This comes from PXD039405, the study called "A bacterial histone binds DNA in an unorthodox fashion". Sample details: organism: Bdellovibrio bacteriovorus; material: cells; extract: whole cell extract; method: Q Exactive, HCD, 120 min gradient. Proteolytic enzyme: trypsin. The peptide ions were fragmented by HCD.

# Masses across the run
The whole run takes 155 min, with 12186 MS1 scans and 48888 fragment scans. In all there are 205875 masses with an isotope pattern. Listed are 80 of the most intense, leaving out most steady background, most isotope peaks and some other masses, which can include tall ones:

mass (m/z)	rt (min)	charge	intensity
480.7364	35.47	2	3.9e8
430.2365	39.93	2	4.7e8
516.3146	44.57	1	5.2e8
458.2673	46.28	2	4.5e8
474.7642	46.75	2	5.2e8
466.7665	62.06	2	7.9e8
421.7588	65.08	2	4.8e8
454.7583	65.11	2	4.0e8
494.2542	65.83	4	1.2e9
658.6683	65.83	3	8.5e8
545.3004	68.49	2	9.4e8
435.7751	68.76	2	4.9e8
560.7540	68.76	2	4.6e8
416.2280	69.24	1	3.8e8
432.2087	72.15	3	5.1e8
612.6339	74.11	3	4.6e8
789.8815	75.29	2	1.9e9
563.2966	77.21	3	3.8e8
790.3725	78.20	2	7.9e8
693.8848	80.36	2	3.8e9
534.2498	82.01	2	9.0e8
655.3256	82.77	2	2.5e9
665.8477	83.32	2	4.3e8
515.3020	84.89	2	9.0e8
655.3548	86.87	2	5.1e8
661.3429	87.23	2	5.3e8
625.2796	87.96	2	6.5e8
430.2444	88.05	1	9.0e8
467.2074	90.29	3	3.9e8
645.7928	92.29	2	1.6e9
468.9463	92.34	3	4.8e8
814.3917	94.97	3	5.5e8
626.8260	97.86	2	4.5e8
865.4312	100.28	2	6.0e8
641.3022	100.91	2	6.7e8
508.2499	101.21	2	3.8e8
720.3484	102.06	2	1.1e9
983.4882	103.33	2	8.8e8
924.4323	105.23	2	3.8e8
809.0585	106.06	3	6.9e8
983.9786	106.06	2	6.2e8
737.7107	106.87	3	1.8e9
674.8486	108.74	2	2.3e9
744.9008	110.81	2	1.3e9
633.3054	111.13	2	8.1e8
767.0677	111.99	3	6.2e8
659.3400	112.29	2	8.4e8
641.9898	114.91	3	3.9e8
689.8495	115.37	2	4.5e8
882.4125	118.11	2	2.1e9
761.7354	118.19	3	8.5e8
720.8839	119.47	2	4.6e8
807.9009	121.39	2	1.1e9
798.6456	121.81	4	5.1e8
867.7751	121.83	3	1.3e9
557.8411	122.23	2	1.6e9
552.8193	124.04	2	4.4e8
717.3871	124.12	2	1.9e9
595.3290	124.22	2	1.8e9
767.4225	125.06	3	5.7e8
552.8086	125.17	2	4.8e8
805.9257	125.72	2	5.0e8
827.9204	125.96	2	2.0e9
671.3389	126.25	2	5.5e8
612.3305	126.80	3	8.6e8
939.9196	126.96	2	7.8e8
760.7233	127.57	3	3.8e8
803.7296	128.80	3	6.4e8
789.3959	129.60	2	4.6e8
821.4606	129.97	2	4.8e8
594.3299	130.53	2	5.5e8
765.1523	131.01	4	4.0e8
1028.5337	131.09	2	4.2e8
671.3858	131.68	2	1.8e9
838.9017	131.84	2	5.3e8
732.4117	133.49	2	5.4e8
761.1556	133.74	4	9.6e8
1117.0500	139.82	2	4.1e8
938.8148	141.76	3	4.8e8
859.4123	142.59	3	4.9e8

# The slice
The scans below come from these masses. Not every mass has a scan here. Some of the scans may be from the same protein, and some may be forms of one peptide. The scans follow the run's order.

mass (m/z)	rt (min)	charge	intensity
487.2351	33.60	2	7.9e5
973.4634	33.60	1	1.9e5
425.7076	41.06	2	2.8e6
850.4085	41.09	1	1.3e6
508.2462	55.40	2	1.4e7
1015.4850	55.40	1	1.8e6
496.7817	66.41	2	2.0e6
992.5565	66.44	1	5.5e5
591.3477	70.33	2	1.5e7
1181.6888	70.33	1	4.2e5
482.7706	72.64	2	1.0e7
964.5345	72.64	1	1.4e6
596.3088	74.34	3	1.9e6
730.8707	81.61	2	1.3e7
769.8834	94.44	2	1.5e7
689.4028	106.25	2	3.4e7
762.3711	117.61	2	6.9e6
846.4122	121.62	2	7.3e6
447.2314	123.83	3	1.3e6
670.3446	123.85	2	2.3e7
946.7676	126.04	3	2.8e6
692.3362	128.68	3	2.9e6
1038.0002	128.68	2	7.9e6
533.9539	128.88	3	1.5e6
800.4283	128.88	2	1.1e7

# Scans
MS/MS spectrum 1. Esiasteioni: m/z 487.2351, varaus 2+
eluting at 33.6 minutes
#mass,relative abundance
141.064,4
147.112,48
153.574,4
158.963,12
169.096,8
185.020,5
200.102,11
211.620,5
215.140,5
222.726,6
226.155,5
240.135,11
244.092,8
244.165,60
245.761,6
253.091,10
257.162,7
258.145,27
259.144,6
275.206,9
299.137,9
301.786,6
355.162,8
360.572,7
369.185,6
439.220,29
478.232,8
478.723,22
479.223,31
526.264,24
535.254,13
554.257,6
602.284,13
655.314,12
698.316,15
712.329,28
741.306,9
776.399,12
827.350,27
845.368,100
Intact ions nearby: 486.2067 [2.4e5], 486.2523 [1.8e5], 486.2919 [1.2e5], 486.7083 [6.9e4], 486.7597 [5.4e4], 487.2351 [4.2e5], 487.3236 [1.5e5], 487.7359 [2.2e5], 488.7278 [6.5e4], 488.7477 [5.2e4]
Annotation: 147.112 (y1 +K), 439.220 (y3 +YE), 602.284 (y4 +Y), 845.368 (y7 +GAD), 257.162 (b3 +KGA), 535.254 (b5 +DY), 698.316 (b6 +Y), 827.350 (b7 +E), 258.145 (y2-H2O), 169.096 (b2-NH3), 240.135 (b3-NH3), 355.162 (b4-NH3), 478.232 (prec-H2O++), 478.723 (prec-NH3++), 244.092 (internal-GAD)
Match: KGADYYEK [99%]
Protein: Adventurous gliding motility protein U (agmU, Q6MPL7)

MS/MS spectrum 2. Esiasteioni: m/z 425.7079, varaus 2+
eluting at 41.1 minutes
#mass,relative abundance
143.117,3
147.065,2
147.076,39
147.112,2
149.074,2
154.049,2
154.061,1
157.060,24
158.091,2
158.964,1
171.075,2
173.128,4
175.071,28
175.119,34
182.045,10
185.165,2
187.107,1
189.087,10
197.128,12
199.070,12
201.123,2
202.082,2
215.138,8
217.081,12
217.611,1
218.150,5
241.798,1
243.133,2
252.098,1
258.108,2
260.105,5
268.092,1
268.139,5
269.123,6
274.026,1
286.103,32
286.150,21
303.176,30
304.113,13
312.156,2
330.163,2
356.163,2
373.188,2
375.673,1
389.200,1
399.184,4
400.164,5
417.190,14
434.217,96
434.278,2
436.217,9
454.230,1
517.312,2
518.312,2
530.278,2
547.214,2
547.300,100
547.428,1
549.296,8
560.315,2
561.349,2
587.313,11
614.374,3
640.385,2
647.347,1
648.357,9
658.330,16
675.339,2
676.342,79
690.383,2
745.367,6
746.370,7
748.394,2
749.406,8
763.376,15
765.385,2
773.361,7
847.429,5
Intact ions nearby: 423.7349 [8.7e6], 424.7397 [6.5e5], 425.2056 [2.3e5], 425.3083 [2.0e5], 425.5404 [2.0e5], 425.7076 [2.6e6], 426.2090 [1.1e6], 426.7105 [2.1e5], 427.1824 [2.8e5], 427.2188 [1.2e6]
Annotation: 175.119 (y1 +R), 303.176 (y2 +Q), 434.217 (y3 +M), 547.300 (y4 +I), 676.342 (y5 +E), 763.376 (y6 +S), 175.071 (b2 +SS), 304.113 (b3 +E), 158.091 (y1-NH3), 286.150 (y2-NH3), 530.278 (y4-NH3), 658.330 (y5-H2O), 330.163 (y5-NH3++), 745.367 (y6-H2O), 373.188 (y6-H2O++), 157.060 (b2-H2O), 286.103 (b3-H2O), 399.184 (b4-H2O), 147.076 (a2), 189.087 (internal-SE-CO), 199.070 (internal-SE-H2O), 215.138 (internal-EI-CO), 217.081 (internal-SE), 243.133 (internal-EI), 260.105 (internal-MQ)
Match: SSEIMQR [99%]
Protein: Adventurous gliding motility protein U (agmU, Q6MPL7)

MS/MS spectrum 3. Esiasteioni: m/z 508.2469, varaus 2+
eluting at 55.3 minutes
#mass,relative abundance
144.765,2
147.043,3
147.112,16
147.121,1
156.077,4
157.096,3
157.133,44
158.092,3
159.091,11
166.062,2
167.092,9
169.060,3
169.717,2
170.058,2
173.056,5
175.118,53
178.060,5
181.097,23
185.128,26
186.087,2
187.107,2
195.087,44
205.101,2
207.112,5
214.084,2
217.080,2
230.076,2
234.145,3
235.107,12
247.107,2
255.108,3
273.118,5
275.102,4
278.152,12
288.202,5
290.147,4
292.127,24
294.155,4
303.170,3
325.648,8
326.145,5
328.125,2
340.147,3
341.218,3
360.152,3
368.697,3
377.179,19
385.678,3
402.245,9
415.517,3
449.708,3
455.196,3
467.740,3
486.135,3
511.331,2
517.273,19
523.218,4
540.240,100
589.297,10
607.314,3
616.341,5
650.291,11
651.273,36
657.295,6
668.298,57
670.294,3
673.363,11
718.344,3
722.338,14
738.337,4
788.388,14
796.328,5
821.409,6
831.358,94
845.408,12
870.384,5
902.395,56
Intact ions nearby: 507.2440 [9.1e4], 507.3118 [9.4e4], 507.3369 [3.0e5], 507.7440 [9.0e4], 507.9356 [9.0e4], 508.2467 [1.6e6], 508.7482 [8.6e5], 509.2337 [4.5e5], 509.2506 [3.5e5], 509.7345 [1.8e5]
Annotation: 175.118 (y1 +R), 290.147 (y2 +D), 377.179 (y3 +S), 540.240 (y4 +Y), 668.298 (y5 +Q), 831.358 (y6 +Y), 902.395 (y7 +A), 185.128 (b2 +LA), 158.092 (y1-NH3), 273.118 (y2-NH3), 360.152 (y3-NH3), 523.218 (y4-NH3), 650.291 (y5-H2O), 651.273 (y5-NH3), 325.648 (y5-H2O++), 157.133 (a2), 207.112 (internal-AY-CO), 235.107 (internal-AY), 292.127 (internal-YQ)
Match: LAYQYSDR [99%]
Protein: Adventurous gliding motility protein U (agmU, Q6MPL7)

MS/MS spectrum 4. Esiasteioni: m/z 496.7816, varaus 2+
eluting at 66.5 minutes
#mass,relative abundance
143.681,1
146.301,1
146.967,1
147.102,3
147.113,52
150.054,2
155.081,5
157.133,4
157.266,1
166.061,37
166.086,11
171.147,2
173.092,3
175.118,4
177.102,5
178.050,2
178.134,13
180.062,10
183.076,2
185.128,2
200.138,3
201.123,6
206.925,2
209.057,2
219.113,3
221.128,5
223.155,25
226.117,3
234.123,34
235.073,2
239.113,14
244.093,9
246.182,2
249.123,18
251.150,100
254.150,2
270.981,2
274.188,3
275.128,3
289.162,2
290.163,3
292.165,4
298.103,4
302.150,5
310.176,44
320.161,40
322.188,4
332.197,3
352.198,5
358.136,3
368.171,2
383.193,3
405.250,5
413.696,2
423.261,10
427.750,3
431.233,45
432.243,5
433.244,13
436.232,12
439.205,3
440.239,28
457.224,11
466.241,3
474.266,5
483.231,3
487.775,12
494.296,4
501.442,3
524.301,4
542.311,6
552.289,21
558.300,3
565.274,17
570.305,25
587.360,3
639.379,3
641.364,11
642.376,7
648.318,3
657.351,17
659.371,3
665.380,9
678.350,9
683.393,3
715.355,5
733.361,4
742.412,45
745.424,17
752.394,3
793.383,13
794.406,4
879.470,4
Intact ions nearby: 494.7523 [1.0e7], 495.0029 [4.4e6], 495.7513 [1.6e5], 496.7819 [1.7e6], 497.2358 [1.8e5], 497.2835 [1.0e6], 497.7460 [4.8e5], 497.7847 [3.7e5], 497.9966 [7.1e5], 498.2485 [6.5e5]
Annotation: 147.113 (y1 +K), 310.176 (y2 +Y), 423.261 (y3 +L), 494.296 (y4 +A), 641.364 (y5 +F), 742.412 (y6 +T), 879.470 (y7 +H), 440.239 (y7++), 251.150 (b2 +LH), 352.198 (b3 +T), 570.305 (b5 +FA), 683.393 (b6 +L), 292.165 (y2-H2O), 405.250 (y3-H2O), 431.233 (y7-H2O++), 552.289 (b5-H2O), 665.380 (b6-H2O), 223.155 (a2), 542.311 (a5), 487.775 (prec-H2O++), 157.133 (internal-AL-CO), 185.128 (internal-AL), 219.113 (internal-FA), 221.128 (internal-TF-CO), 239.113 (internal-HT), 249.123 (internal-TF), 302.150 (internal-TFA-H2O), 320.161 (internal-TFA), 332.197 (internal-FAL), 433.244 (internal-TFAL)
Match: LHTFALYK [99%]
Protein: Adventurous gliding motility protein U (agmU, Q6MPL7)

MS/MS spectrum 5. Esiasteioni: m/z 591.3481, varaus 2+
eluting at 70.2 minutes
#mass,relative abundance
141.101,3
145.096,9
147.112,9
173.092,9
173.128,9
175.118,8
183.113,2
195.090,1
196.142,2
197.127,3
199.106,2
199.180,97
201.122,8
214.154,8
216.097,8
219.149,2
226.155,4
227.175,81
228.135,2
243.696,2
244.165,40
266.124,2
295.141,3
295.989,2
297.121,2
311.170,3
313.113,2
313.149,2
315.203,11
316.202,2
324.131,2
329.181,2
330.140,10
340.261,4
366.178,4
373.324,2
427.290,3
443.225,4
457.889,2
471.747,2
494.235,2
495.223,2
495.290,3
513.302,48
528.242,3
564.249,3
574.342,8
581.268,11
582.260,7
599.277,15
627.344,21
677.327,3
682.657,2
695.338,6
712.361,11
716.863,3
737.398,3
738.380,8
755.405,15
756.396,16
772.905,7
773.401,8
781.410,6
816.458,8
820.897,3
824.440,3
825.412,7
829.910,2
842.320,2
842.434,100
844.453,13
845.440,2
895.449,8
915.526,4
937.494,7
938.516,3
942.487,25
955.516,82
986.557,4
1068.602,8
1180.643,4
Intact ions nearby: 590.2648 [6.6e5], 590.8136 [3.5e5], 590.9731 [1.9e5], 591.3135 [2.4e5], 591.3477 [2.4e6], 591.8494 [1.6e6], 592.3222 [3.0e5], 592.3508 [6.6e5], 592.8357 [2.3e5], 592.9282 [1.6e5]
Annotation: 147.112 (y1 +K), 244.165 (y2 +P), 315.203 (y3 +A), 513.302 (y5 +PT), 627.344 (y6 +N), 755.405 (y7 +Q), 842.434 (y8 +S), 955.516 (y9 +I), 1068.602 (y10 +L), 227.175 (b2 +LL), 340.261 (b3 +I), 427.290 (b4 +S), 226.155 (y2-H2O), 495.290 (y5-H2O), 737.398 (y7-H2O), 738.380 (y7-NH3), 825.412 (y8-NH3), 199.180 (a2), 145.096 (internal-TA-CO), 173.092 (internal-TA), 173.128 (internal-IS-CO), 183.113 (internal-IS-H2O), 199.106 (internal-PT), 201.122 (internal-IS), 216.097 (internal-SQ), 295.141 (internal-NPT-H2O), 311.170 (internal-ISQ-H2O), 313.149 (internal-NPT), 329.181 (internal-ISQ), 330.140 (internal-SQN), 443.225 (internal-ISQN)
Match: LLISQNPTAPK [99%]
Protein: Adventurous gliding motility protein U (agmU, Q6MPL7)

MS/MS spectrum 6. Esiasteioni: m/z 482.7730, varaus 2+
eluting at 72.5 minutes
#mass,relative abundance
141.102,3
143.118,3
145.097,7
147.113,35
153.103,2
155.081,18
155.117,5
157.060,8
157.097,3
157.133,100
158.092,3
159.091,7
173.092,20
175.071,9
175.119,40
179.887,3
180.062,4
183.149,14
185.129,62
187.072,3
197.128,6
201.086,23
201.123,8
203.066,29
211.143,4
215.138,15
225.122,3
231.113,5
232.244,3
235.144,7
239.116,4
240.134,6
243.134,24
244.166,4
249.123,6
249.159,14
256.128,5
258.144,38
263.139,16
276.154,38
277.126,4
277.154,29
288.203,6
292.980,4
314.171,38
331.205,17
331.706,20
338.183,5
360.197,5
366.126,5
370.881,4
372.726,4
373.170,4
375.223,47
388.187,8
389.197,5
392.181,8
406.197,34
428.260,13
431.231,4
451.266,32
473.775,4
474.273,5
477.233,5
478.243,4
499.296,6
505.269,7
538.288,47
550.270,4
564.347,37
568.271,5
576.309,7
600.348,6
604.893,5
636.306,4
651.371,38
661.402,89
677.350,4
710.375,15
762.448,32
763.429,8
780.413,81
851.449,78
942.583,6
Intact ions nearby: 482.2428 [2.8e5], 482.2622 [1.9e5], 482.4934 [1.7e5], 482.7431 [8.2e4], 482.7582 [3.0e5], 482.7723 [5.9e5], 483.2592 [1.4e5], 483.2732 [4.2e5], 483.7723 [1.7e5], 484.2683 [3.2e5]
Annotation: 147.113 (y1 +K), 276.154 (y2 +E), 375.223 (y3 +V), 538.288 (y4 +Y), 651.371 (y5 +L), 780.413 (y6 +E), 851.449 (y7 +A), 185.129 (b2 +LA), 314.171 (b3 +E), 258.144 (y2-H2O), 157.133 (a2), 173.092 (internal-AE-CO), 201.086 (internal-AE), 215.138 (internal-EL-CO), 225.122 (internal-EL-H2O), 235.144 (internal-YV-CO), 243.134 (internal-EL), 249.159 (internal-LY-CO), 263.139 (internal-YV), 277.154 (internal-LY), 388.187 (internal-ELY-H2O), 392.181 (internal-YVE), 406.197 (internal-ELY), 477.233 (internal-AELY), 505.269 (internal-ELYV)
Match: LAELYVEK [99%]
Protein: Adventurous gliding motility protein U (agmU, Q6MPL7)

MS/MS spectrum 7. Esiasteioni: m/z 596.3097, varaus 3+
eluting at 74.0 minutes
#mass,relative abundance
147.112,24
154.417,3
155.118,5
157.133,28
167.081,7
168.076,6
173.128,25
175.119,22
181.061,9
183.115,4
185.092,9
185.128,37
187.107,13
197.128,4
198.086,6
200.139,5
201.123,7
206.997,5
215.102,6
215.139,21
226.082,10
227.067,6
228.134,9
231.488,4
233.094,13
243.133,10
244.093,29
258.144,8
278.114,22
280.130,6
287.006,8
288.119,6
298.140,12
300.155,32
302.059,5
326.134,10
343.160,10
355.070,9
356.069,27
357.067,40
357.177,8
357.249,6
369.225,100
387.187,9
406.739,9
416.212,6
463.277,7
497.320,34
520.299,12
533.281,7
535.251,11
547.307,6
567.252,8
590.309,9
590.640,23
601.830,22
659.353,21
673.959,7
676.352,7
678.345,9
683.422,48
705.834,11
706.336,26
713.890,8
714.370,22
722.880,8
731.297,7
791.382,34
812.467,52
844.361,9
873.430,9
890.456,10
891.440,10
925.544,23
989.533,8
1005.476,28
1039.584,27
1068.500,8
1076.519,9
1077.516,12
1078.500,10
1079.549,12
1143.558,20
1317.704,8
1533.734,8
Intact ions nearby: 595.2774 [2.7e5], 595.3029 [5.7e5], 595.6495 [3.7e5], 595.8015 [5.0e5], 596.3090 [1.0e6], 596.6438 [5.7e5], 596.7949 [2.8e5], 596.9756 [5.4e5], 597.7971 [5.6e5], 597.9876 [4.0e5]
Annotation: 175.119 (y1 +R), 369.225 (y3 +PP), 497.320 (y4 +K), 683.422 (y6 +SV), 812.467 (y7 +E), 406.739 (y7++), 925.544 (y8 +L), 463.277 (y8++), 1039.584 (y9 +N), 520.299 (y9++), 601.830 (y10++ +Y), 722.880 (y12++ +QN), 244.093 (b2 +QD), 343.160 (b3 +V), 714.370 (y12-NH3++), 226.082 (b2-H2O), 227.067 (b2-NH3), 326.134 (b3-NH3), 567.252 (b5-H2O), 731.297 (b6-NH3), 844.361 (b7-H2O), 590.309 (prec-H2O+++), 357.177 (internal-NLE)
Match: QDVQNYNLESVKPPR [99%]
Protein: Adventurous gliding motility protein U (agmU, Q6MPL7)

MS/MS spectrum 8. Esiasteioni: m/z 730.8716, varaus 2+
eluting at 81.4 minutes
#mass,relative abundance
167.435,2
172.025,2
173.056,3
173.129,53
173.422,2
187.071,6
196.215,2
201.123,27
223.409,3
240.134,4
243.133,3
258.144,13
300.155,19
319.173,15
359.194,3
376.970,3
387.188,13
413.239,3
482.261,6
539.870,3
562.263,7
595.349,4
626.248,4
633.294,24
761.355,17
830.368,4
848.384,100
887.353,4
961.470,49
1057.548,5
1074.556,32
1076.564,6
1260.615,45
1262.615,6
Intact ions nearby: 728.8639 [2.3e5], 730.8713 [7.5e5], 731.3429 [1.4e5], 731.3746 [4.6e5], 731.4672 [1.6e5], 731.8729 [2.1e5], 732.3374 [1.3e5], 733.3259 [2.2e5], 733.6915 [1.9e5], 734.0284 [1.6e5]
Annotation: 319.173 (y3 +GSR), 562.263 (y5 +NE), 633.294 (y6 +A), 761.355 (y7 +Q), 848.384 (y8 +S), 961.470 (y9 +L), 1074.556 (y10 +L), 1260.615 (y12 +GE), 201.123 (b2 +TV), 258.144 (b3 +G), 387.188 (b4 +E), 830.368 (y8-H2O), 240.134 (b3-H2O), 482.261 (b5-H2O), 595.349 (b6-H2O), 173.129 (a2), 359.194 (a4), 187.071 (internal-GE), 243.133 (internal-EL), 300.155 (internal-GEL), 413.239 (internal-GELL)
Match: TVGELLSQANEGSR [99%]
Protein: Adventurous gliding motility protein U (agmU, Q6MPL7)

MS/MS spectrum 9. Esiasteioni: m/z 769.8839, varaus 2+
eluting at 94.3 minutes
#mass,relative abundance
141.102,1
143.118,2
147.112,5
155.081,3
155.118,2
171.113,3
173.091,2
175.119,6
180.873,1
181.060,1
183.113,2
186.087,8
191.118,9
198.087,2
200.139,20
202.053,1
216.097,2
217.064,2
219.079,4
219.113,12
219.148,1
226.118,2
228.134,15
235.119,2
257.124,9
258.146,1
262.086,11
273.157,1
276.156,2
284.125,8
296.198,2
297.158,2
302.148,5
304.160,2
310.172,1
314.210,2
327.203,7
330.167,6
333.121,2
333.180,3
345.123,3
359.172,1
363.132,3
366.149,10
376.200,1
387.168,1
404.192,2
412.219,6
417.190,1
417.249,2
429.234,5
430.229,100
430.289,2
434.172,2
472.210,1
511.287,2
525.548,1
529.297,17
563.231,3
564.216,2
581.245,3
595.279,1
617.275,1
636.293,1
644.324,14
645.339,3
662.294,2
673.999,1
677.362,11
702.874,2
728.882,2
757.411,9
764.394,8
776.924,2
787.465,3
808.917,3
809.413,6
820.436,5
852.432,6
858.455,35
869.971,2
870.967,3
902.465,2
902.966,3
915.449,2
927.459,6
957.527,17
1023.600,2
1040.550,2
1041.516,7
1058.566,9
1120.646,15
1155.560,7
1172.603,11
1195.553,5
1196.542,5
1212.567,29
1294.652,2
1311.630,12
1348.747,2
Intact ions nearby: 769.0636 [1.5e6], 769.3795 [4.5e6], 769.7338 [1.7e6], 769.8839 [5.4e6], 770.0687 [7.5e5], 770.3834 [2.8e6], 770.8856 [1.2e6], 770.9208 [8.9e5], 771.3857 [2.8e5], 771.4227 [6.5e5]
Annotation: 175.119 (y1 +R), 304.160 (y2 +E), 417.249 (y3 +L), 677.362 (y5 +PY), 764.394 (y6 +S), 927.459 (y7 +Y), 1212.567 (y10 +GNN), 1311.630 (y11 +V), 228.134 (b2 +NL), 327.203 (b3 +V), 1195.553 (y10-NH3), 310.172 (b3-NH3), 595.279 (b6-NH3), 200.139 (a2)
Match: NLVGNNYSPYLER [99%]
Protein: Adventurous gliding motility protein U (agmU, Q6MPL7)
Probable co-eluting peptide: FAM[Oxidation]NTVTLDVPGEK, charge 2, m/z 769.38; its peaks: 147.112 (y1), 219.113 (b2), 276.156 (y2), 333.180 (y3), 366.149 (b3), 430.229 (y4), 529.297 (y5), 644.324 (y6), 757.411 (y7), 858.455 (y8), 957.527 (y9), 1058.566 (y10)

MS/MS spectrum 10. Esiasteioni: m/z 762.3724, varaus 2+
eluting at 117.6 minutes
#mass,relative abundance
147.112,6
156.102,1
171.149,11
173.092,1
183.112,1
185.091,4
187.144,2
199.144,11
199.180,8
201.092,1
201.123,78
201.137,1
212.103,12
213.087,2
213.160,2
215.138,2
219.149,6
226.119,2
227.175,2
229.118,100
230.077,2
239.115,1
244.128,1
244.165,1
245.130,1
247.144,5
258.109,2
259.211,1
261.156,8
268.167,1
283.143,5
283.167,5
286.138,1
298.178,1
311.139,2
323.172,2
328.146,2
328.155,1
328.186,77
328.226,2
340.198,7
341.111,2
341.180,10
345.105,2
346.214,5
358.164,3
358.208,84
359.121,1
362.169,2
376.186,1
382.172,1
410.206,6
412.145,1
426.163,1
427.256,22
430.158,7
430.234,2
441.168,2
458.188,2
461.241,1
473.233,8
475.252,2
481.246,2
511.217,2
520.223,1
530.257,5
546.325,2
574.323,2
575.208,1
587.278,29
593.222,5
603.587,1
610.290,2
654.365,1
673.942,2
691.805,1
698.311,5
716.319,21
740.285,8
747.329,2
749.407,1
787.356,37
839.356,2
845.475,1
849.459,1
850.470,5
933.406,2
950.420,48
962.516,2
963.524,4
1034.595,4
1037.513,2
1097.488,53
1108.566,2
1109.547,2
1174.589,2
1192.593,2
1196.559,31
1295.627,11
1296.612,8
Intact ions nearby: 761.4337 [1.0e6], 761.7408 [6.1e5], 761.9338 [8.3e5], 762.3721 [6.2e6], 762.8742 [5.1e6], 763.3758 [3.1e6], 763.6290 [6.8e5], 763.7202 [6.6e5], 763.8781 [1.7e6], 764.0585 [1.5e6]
Annotation: 147.112 (y1 +K), 261.156 (y2 +N), 358.208 (y3 +P), 473.233 (y4 +D), 530.257 (y5 +G), 587.278 (y6 +G), 716.319 (y7 +E), 787.356 (y8 +A), 950.420 (y9 +Y), 1097.488 (y10 +F), 1196.559 (y11 +V), 1295.627 (y12 +V), 229.118 (b2 +DI), 328.186 (b3 +V), 427.256 (b4 +V), 574.323 (b5 +F), 244.128 (y2-NH3), 340.198 (y3-H2O), 341.180 (y3-NH3), 698.311 (y7-H2O), 201.123 (a2), 546.325 (a5), 171.149 (internal-VV-CO), 185.091 (internal-DP-CO), 199.144 (internal-VV), 212.103 (internal-PN), 213.087 (internal-DP), 213.160 (internal-IV), 219.149 (internal-VF-CO), 230.077 (internal-GGD), 247.144 (internal-VF), 258.109 (internal-AEG), 283.143 (internal-FY-CO), 311.139 (internal-FY), 346.214 (internal-VVF), 359.121 (internal-EGGD), 410.206 (internal-VFY), 481.246 (internal-VFYA), 511.217 (internal-FYAE)
Match: DIVVFYAEGGDPNK [99%]
Protein: Adventurous gliding motility protein U (agmU, Q6MPL7)

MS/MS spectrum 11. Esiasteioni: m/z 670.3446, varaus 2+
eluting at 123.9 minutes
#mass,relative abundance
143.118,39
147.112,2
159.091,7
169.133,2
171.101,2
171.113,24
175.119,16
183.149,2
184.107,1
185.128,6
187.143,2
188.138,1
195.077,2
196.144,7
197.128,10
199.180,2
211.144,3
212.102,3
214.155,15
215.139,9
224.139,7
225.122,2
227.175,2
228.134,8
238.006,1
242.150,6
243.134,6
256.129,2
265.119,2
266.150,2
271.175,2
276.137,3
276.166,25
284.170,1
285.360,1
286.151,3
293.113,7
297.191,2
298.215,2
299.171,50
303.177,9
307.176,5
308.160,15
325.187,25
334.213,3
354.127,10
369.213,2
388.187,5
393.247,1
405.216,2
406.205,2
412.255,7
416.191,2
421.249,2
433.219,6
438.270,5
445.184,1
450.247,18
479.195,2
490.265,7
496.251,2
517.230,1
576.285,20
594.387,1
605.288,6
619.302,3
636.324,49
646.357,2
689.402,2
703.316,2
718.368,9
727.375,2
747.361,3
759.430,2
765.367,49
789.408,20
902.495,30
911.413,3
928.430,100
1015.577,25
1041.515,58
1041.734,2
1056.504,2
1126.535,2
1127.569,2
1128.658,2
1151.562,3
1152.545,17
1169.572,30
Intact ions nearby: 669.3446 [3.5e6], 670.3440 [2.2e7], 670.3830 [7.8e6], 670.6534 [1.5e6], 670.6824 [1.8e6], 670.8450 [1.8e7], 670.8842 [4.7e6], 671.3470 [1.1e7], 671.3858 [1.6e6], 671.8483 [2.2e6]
Annotation: 175.119 (y1 +R), 303.177 (y2 +Q), 450.247 (y3 +F), 636.324 (y4 +W), 765.367 (y5 +E), 928.430 (y6 +Y), 1041.515 (y7 +L), 1169.572 (y8 +Q), 171.113 (b2 +AV), 299.171 (b3 +Q), 412.255 (b4 +L), 286.151 (y2-NH3), 433.219 (y3-NH3), 619.302 (y4-NH3), 747.361 (y5-H2O), 1151.562 (y8-H2O), 1152.545 (y8-NH3), 576.285 (y8-H2O++), 143.118 (a2), 271.175 (a3), 214.155 (internal-QL-CO), 228.134 (internal-VQ), 242.150 (internal-QL), 265.119 (internal-YE-CO), 276.137 (internal-FQ), 293.113 (internal-YE), 405.216 (internal-QLY), 479.195 (internal-YEW), 159.091 (immonium W)
Match: AVQLYEWFQR [99%]
Protein: Adventurous gliding motility protein U (agmU, Q6MPL7)
Probable co-eluting peptide: NPIILALDVDTR, charge 2, m/z 670.38; its peaks: 212.102 (b2), 276.166 (y2), 325.187 (b3), 438.270 (b4), 490.265 (y4), 605.288 (y5), 718.368 (y6), 789.408 (y7), 902.495 (y8), 1015.577 (y9), 1128.658 (y10)

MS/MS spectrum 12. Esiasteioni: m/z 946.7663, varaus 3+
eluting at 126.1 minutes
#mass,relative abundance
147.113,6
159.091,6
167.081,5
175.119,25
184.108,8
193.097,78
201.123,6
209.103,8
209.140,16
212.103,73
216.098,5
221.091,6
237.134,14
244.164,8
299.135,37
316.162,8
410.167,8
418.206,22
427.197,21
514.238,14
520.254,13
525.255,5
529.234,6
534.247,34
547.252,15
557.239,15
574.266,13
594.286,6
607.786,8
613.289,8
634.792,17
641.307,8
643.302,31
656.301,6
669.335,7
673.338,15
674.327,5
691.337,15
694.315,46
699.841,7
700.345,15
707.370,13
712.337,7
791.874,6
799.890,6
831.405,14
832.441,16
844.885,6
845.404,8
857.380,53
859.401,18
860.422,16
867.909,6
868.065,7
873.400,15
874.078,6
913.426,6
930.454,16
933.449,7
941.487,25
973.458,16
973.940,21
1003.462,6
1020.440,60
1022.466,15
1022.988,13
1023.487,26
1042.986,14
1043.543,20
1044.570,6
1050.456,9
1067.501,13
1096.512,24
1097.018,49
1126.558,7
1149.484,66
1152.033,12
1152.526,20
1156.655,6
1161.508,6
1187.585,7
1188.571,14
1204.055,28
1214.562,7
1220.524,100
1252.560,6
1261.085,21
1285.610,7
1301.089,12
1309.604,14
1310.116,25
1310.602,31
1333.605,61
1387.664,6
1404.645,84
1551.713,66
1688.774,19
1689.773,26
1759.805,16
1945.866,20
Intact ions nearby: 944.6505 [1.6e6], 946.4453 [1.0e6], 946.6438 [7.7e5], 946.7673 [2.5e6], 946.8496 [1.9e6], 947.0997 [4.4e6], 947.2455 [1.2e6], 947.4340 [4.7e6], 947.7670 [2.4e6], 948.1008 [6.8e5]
Annotation: 175.119 (y1 +R), 418.206 (y3 +NE), 547.252 (y4 +E), 694.315 (y5 +F), 857.380 (y6 +Y), 1020.440 (y7 +Y), 1149.484 (y8 +E), 1220.524 (y9 +A), 1333.605 (y10 +L), 1404.645 (y11 +A), 1551.713 (y12 +F), 1688.774 (y13 +H), 844.885 (y13++), 1759.805 (y14 +A), 1945.866 (y16 +GE), 1096.512 (y18++ +FV), 1204.055 (y20++ +SQ), 1261.085 (y21++ +N), 1309.604 (y22++ +P), 873.400 (y22+++), 221.091 (b2 +GY), 845.404 (b16++), 529.234 (y4-H2O), 1152.033 (y19-NH3++), 1252.560 (y21-NH3++), 1301.089 (y22-NH3++), 193.097 (a2), 184.108 (internal-PN-CO), 209.103 (internal-AH), 212.103 (internal-PN), 216.098 (internal-SQ), 299.135 (internal-PNS), 427.197 (internal-PNSQ), 574.266 (internal-PNSQF), 1097.018 (y18++ 13C), 1152.526 (y19-NH3++ 13C), 1310.116 (y22++ 13C), 1689.773 (y13 13C)
Match: GYPNSQFVGEAHFALAEYYFENER [99%]
Protein: Adventurous gliding motility protein U (agmU, Q6MPL7)

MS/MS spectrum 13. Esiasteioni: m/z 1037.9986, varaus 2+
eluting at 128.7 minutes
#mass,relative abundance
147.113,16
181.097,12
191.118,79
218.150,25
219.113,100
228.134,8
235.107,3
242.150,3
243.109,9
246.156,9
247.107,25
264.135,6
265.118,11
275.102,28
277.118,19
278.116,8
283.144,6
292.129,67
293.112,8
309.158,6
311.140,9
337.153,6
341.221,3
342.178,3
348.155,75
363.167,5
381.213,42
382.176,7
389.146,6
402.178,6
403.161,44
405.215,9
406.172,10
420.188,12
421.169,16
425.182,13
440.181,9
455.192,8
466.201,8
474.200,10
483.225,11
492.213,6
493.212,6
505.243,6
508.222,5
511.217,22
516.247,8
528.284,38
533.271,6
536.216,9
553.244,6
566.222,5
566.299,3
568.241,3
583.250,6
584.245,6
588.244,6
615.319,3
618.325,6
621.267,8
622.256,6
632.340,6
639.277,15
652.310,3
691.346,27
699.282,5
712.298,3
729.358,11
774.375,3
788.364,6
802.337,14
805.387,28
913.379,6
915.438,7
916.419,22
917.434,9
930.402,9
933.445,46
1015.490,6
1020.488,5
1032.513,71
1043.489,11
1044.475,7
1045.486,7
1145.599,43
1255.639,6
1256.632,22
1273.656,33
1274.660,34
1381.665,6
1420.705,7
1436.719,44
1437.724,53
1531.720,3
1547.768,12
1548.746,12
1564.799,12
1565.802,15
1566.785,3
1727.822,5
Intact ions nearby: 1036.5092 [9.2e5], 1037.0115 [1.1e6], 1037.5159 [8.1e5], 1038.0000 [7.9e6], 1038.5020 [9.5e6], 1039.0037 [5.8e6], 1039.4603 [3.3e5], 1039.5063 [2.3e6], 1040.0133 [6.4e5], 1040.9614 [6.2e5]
Annotation: 147.113 (y1 +K), 218.150 (y2 +A), 381.213 (y3 +Y), 528.284 (y4 +F), 691.346 (y5 +Y), 805.387 (y6 +N), 933.445 (y7 +Q), 1032.513 (y8 +V), 1145.599 (y9 +I), 1273.656 (y10 +Q), 1436.719 (y11 +Y), 219.113 (b2 +AF), 348.155 (b3 +E), 511.217 (b4 +Y), 639.277 (b5 +Q), 802.337 (b6 +Y), 930.402 (b7 +Q), 1043.489 (b8 +I), 788.364 (y6-NH3), 916.419 (y7-NH3), 1015.490 (y8-NH3), 1256.632 (y10-NH3), 774.375 (y12-NH3++), 493.212 (b4-H2O), 621.267 (b5-H2O), 622.256 (b5-NH3), 913.379 (b7-NH3), 191.118 (a2), 483.225 (a4), 228.134 (internal-VQ), 235.107 (internal-YA), 242.150 (internal-QI), 243.109 (internal-QN), 264.135 (internal-YQ-CO), 265.118 (internal-EY-CO), 275.102 (internal-EY-H2O), 277.118 (internal-FE), 283.144 (internal-YF-CO), 292.129 (internal-YQ), 293.112 (internal-EY), 311.140 (internal-YF), 341.221 (internal-QIV), 342.178 (internal-VQN), 382.176 (internal-FYA), 403.161 (internal-EYQ-H2O), 405.215 (internal-YQI), 406.172 (internal-QNY), 420.188 (internal-QYQ), 421.169 (internal-EYQ), 425.182 (internal-NYF), 440.181 (internal-FEY), 455.192 (internal-YQY), 474.200 (internal-YFY), 505.243 (internal-VQNY), 533.271 (internal-QYQI), 553.244 (internal-QNYF), 568.241 (internal-FEYQ), 583.250 (internal-YQYQ), 588.244 (internal-NYFY), 1274.660 (y10 13C), 1437.724 (y11 13C)
Match: AFEYQYQIVQNYFYAK [99%]
Protein: Adventurous gliding motility protein U (agmU, Q6MPL7)

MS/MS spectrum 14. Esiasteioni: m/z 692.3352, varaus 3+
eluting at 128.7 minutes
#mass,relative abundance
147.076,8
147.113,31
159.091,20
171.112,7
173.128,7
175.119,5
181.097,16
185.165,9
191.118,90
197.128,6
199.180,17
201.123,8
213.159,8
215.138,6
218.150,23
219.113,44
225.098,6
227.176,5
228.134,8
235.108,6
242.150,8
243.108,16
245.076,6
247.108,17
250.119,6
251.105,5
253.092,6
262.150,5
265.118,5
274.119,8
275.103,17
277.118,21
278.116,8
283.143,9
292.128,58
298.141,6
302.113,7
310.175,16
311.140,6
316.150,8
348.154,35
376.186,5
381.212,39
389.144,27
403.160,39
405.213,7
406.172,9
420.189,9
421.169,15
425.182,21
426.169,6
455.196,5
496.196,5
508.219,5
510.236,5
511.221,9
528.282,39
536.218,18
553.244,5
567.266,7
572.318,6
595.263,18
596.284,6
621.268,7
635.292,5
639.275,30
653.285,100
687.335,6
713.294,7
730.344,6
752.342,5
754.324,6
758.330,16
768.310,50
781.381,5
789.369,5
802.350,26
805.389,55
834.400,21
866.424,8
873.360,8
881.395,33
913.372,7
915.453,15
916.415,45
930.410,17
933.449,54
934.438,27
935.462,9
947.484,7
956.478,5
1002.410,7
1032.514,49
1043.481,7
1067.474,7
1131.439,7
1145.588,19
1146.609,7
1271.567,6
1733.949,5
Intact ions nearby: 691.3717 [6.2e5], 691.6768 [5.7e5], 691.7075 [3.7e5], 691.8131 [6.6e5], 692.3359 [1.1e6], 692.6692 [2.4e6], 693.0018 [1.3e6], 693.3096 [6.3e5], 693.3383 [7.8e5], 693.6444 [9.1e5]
The same neutral mass as scan 13, in a different charge state and at about the same time. Shared peaks include scan 13's y1, y2, y3, y4, y6, y7, y8 and y9.
Annotation: 147.113 (y1 +K), 218.150 (y2 +A), 381.212 (y3 +Y), 528.282 (y4 +F), 805.389 (y6 +NY), 933.449 (y7 +Q), 1032.514 (y8 +V), 1145.588 (y9 +I), 219.113 (b2 +AF), 348.154 (b3 +E), 511.221 (b4 +Y), 639.275 (b5 +Q), 802.350 (b6 +Y), 930.410 (b7 +Q), 1043.481 (b8 +I), 201.123 (y2-NH3), 916.415 (y7-NH3), 621.268 (b5-H2O), 913.372 (b7-NH3), 191.118 (a2), 403.160 (internal-EYQ-H2O), 405.213 (internal-YQI), 406.172 (internal-QNY), 420.189 (internal-QYQ), 421.169 (internal-EYQ), 425.182 (internal-NYF), 455.196 (internal-YQY), 553.244 (internal-QNYF)
Match: AFEYQYQIVQNYFYAK [99%]
Protein: Adventurous gliding motility protein U (agmU, Q6MPL7)

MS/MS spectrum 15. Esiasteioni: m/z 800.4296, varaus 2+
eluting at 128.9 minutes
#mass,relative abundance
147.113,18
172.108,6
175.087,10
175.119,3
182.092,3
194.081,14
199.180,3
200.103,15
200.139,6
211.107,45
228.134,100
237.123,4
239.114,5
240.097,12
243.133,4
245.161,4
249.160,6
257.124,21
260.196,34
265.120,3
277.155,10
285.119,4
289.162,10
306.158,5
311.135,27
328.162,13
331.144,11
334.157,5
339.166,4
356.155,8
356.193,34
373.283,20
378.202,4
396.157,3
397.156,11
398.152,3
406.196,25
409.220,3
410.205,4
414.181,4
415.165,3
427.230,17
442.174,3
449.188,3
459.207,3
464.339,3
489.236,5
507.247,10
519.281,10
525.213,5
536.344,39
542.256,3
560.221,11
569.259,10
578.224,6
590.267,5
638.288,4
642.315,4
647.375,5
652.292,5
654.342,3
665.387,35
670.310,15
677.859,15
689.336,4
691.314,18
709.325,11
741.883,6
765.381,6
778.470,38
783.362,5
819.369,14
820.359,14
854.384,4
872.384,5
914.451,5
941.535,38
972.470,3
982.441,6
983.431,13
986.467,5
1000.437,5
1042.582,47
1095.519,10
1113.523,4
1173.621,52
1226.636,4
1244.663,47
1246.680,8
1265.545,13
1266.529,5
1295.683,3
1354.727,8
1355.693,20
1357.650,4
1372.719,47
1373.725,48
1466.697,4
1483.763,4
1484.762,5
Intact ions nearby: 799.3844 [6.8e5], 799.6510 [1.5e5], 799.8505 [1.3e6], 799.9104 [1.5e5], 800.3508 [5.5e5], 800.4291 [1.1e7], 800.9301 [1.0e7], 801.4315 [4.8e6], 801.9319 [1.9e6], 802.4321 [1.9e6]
Annotation: 147.113 (y1 +K), 260.196 (y2 +I), 373.283 (y3 +I), 536.344 (y4 +Y), 665.387 (y5 +E), 778.470 (y6 +L), 941.535 (y7 +Y), 1042.582 (y8 +T), 1173.621 (y9 +M), 1244.663 (y10 +A), 1372.719 (y11 +Q), 228.134 (b2 +VQ), 356.193 (b3 +Q), 427.230 (b4 +A), 647.375 (y5-H2O), 1355.693 (y11-NH3), 677.859 (y11-H2O++), 1483.763 (y12-NH3), 741.883 (y12-H2O++), 211.107 (b2-NH3), 339.166 (b3-NH3), 409.220 (b4-H2O), 410.205 (b4-NH3), 200.139 (a2), 172.108 (internal-QA-CO), 200.103 (internal-QA), 237.123 (internal-TY-CO), 243.133 (internal-LE), 249.160 (internal-YL-CO), 257.124 (internal-QQ), 265.120 (internal-TY), 277.155 (internal-YL), 328.162 (internal-QQA), 331.144 (internal-QAM), 378.202 (internal-TYL), 396.157 (internal-MTY), 406.196 (internal-YLE), 507.247 (internal-TYLE), 519.281 (internal-LEYI), 569.259 (internal-YLEY), 1373.725 (y11 13C), 1484.762 (y12-NH3 13C)
Match: VQQAMTYLEYIIK [99%]
Protein: Adventurous gliding motility protein U (agmU, Q6MPL7)

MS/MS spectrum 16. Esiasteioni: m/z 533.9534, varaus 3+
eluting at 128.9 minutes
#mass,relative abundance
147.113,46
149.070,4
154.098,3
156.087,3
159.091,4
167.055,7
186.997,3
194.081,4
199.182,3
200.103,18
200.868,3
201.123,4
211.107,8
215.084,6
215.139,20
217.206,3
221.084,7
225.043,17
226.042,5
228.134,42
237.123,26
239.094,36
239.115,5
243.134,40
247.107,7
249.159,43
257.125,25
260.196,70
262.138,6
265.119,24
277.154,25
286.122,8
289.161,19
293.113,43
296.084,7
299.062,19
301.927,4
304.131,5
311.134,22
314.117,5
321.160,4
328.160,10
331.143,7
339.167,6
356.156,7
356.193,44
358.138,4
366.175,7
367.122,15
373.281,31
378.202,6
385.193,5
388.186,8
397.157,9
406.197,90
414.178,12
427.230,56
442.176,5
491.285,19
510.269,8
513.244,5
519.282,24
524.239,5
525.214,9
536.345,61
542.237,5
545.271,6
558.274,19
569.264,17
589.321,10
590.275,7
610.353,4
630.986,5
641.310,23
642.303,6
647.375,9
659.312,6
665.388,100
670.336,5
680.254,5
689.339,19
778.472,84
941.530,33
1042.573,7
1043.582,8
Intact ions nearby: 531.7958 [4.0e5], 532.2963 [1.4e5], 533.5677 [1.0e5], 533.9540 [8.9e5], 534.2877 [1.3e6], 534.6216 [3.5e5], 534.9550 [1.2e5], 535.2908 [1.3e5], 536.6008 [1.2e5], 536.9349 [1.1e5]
Same neutral mass as scan 15, at another charge and at about the same time. Shared peaks include scan 15's y1, y2, y3, y4, y5, y6, y7 and y8.
Annotation: 147.113 (y1 +K), 260.196 (y2 +I), 373.281 (y3 +I), 536.345 (y4 +Y), 665.388 (y5 +E), 778.472 (y6 +L), 941.530 (y7 +Y), 1042.573 (y8 +T), 228.134 (b2 +VQ), 356.193 (b3 +Q), 427.230 (b4 +A), 558.274 (b5 +M), 659.312 (b6 +T), 647.375 (y5-H2O), 211.107 (b2-NH3), 339.167 (b3-NH3), 641.310 (b6-H2O), 200.103 (internal-QA), 215.139 (internal-LE-CO), 237.123 (internal-TY-CO), 243.134 (internal-LE), 247.107 (internal-TY-H2O), 249.159 (internal-YL-CO), 257.125 (internal-QQ), 265.119 (internal-TY), 277.154 (internal-YL), 286.122 (internal-AMT-H2O), 293.113 (internal-EY), 304.131 (internal-AMT), 328.160 (internal-QQA), 331.143 (internal-QAM), 378.202 (internal-TYL), 388.186 (internal-YLE-H2O), 406.197 (internal-YLE), 519.282 (internal-LEYI), 569.264 (internal-YLEY), 1043.582 (y8 13C)
Match: VQQAMTYLEYIIK [99%]
Protein: Adventurous gliding motility protein U (agmU, Q6MPL7)

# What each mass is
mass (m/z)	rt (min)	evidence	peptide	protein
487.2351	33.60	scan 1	KGADYYEK	agmU
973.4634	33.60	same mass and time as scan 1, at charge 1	KGADYYEK	agmU
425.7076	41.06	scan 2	SSEIMQR	agmU
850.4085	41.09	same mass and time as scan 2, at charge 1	SSEIMQR	agmU
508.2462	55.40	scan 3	LAYQYSDR	agmU
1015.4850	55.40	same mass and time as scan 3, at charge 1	LAYQYSDR	agmU
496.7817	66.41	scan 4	LHTFALYK	agmU
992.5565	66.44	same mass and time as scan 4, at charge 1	LHTFALYK	agmU
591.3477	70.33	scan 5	LLISQNPTAPK	agmU
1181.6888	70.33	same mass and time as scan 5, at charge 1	LLISQNPTAPK	agmU
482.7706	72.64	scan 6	LAELYVEK	agmU
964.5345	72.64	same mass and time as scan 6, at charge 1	LAELYVEK	agmU
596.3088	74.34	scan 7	QDVQNYNLESVKPPR	agmU
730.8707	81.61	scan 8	TVGELLSQANEGSR	agmU
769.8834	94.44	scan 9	NLVGNNYSPYLER	agmU
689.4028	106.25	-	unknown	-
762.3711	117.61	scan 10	DIVVFYAEGGDPNK	agmU
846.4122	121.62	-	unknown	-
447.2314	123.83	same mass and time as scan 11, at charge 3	AVQLYEWFQR	agmU
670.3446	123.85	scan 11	AVQLYEWFQR	agmU
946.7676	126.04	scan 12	GYPNSQFVGEAHFALAEYYFENER	agmU
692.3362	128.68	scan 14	AFEYQYQIVQNYFYAK	agmU
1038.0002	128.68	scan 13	AFEYQYQIVQNYFYAK	agmU
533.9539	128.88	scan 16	VQQAMTYLEYIIK	agmU
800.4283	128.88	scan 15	VQQAMTYLEYIIK	agmU

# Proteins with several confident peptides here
- Scans 1, 2, 3, 4, 5, 6, 7, 8, 9, 10, 11, 12, 13, 14, 15 and 16: 14 peptides of Adventurous gliding motility protein U (agmU, Q6MPL7). These scans cover residues 39-52, 74-95, 135-142, 184-193, 220-227, 231-254, 273-280, 291-303, 331-344, 351-371 and 383-409 of its 1066 residues.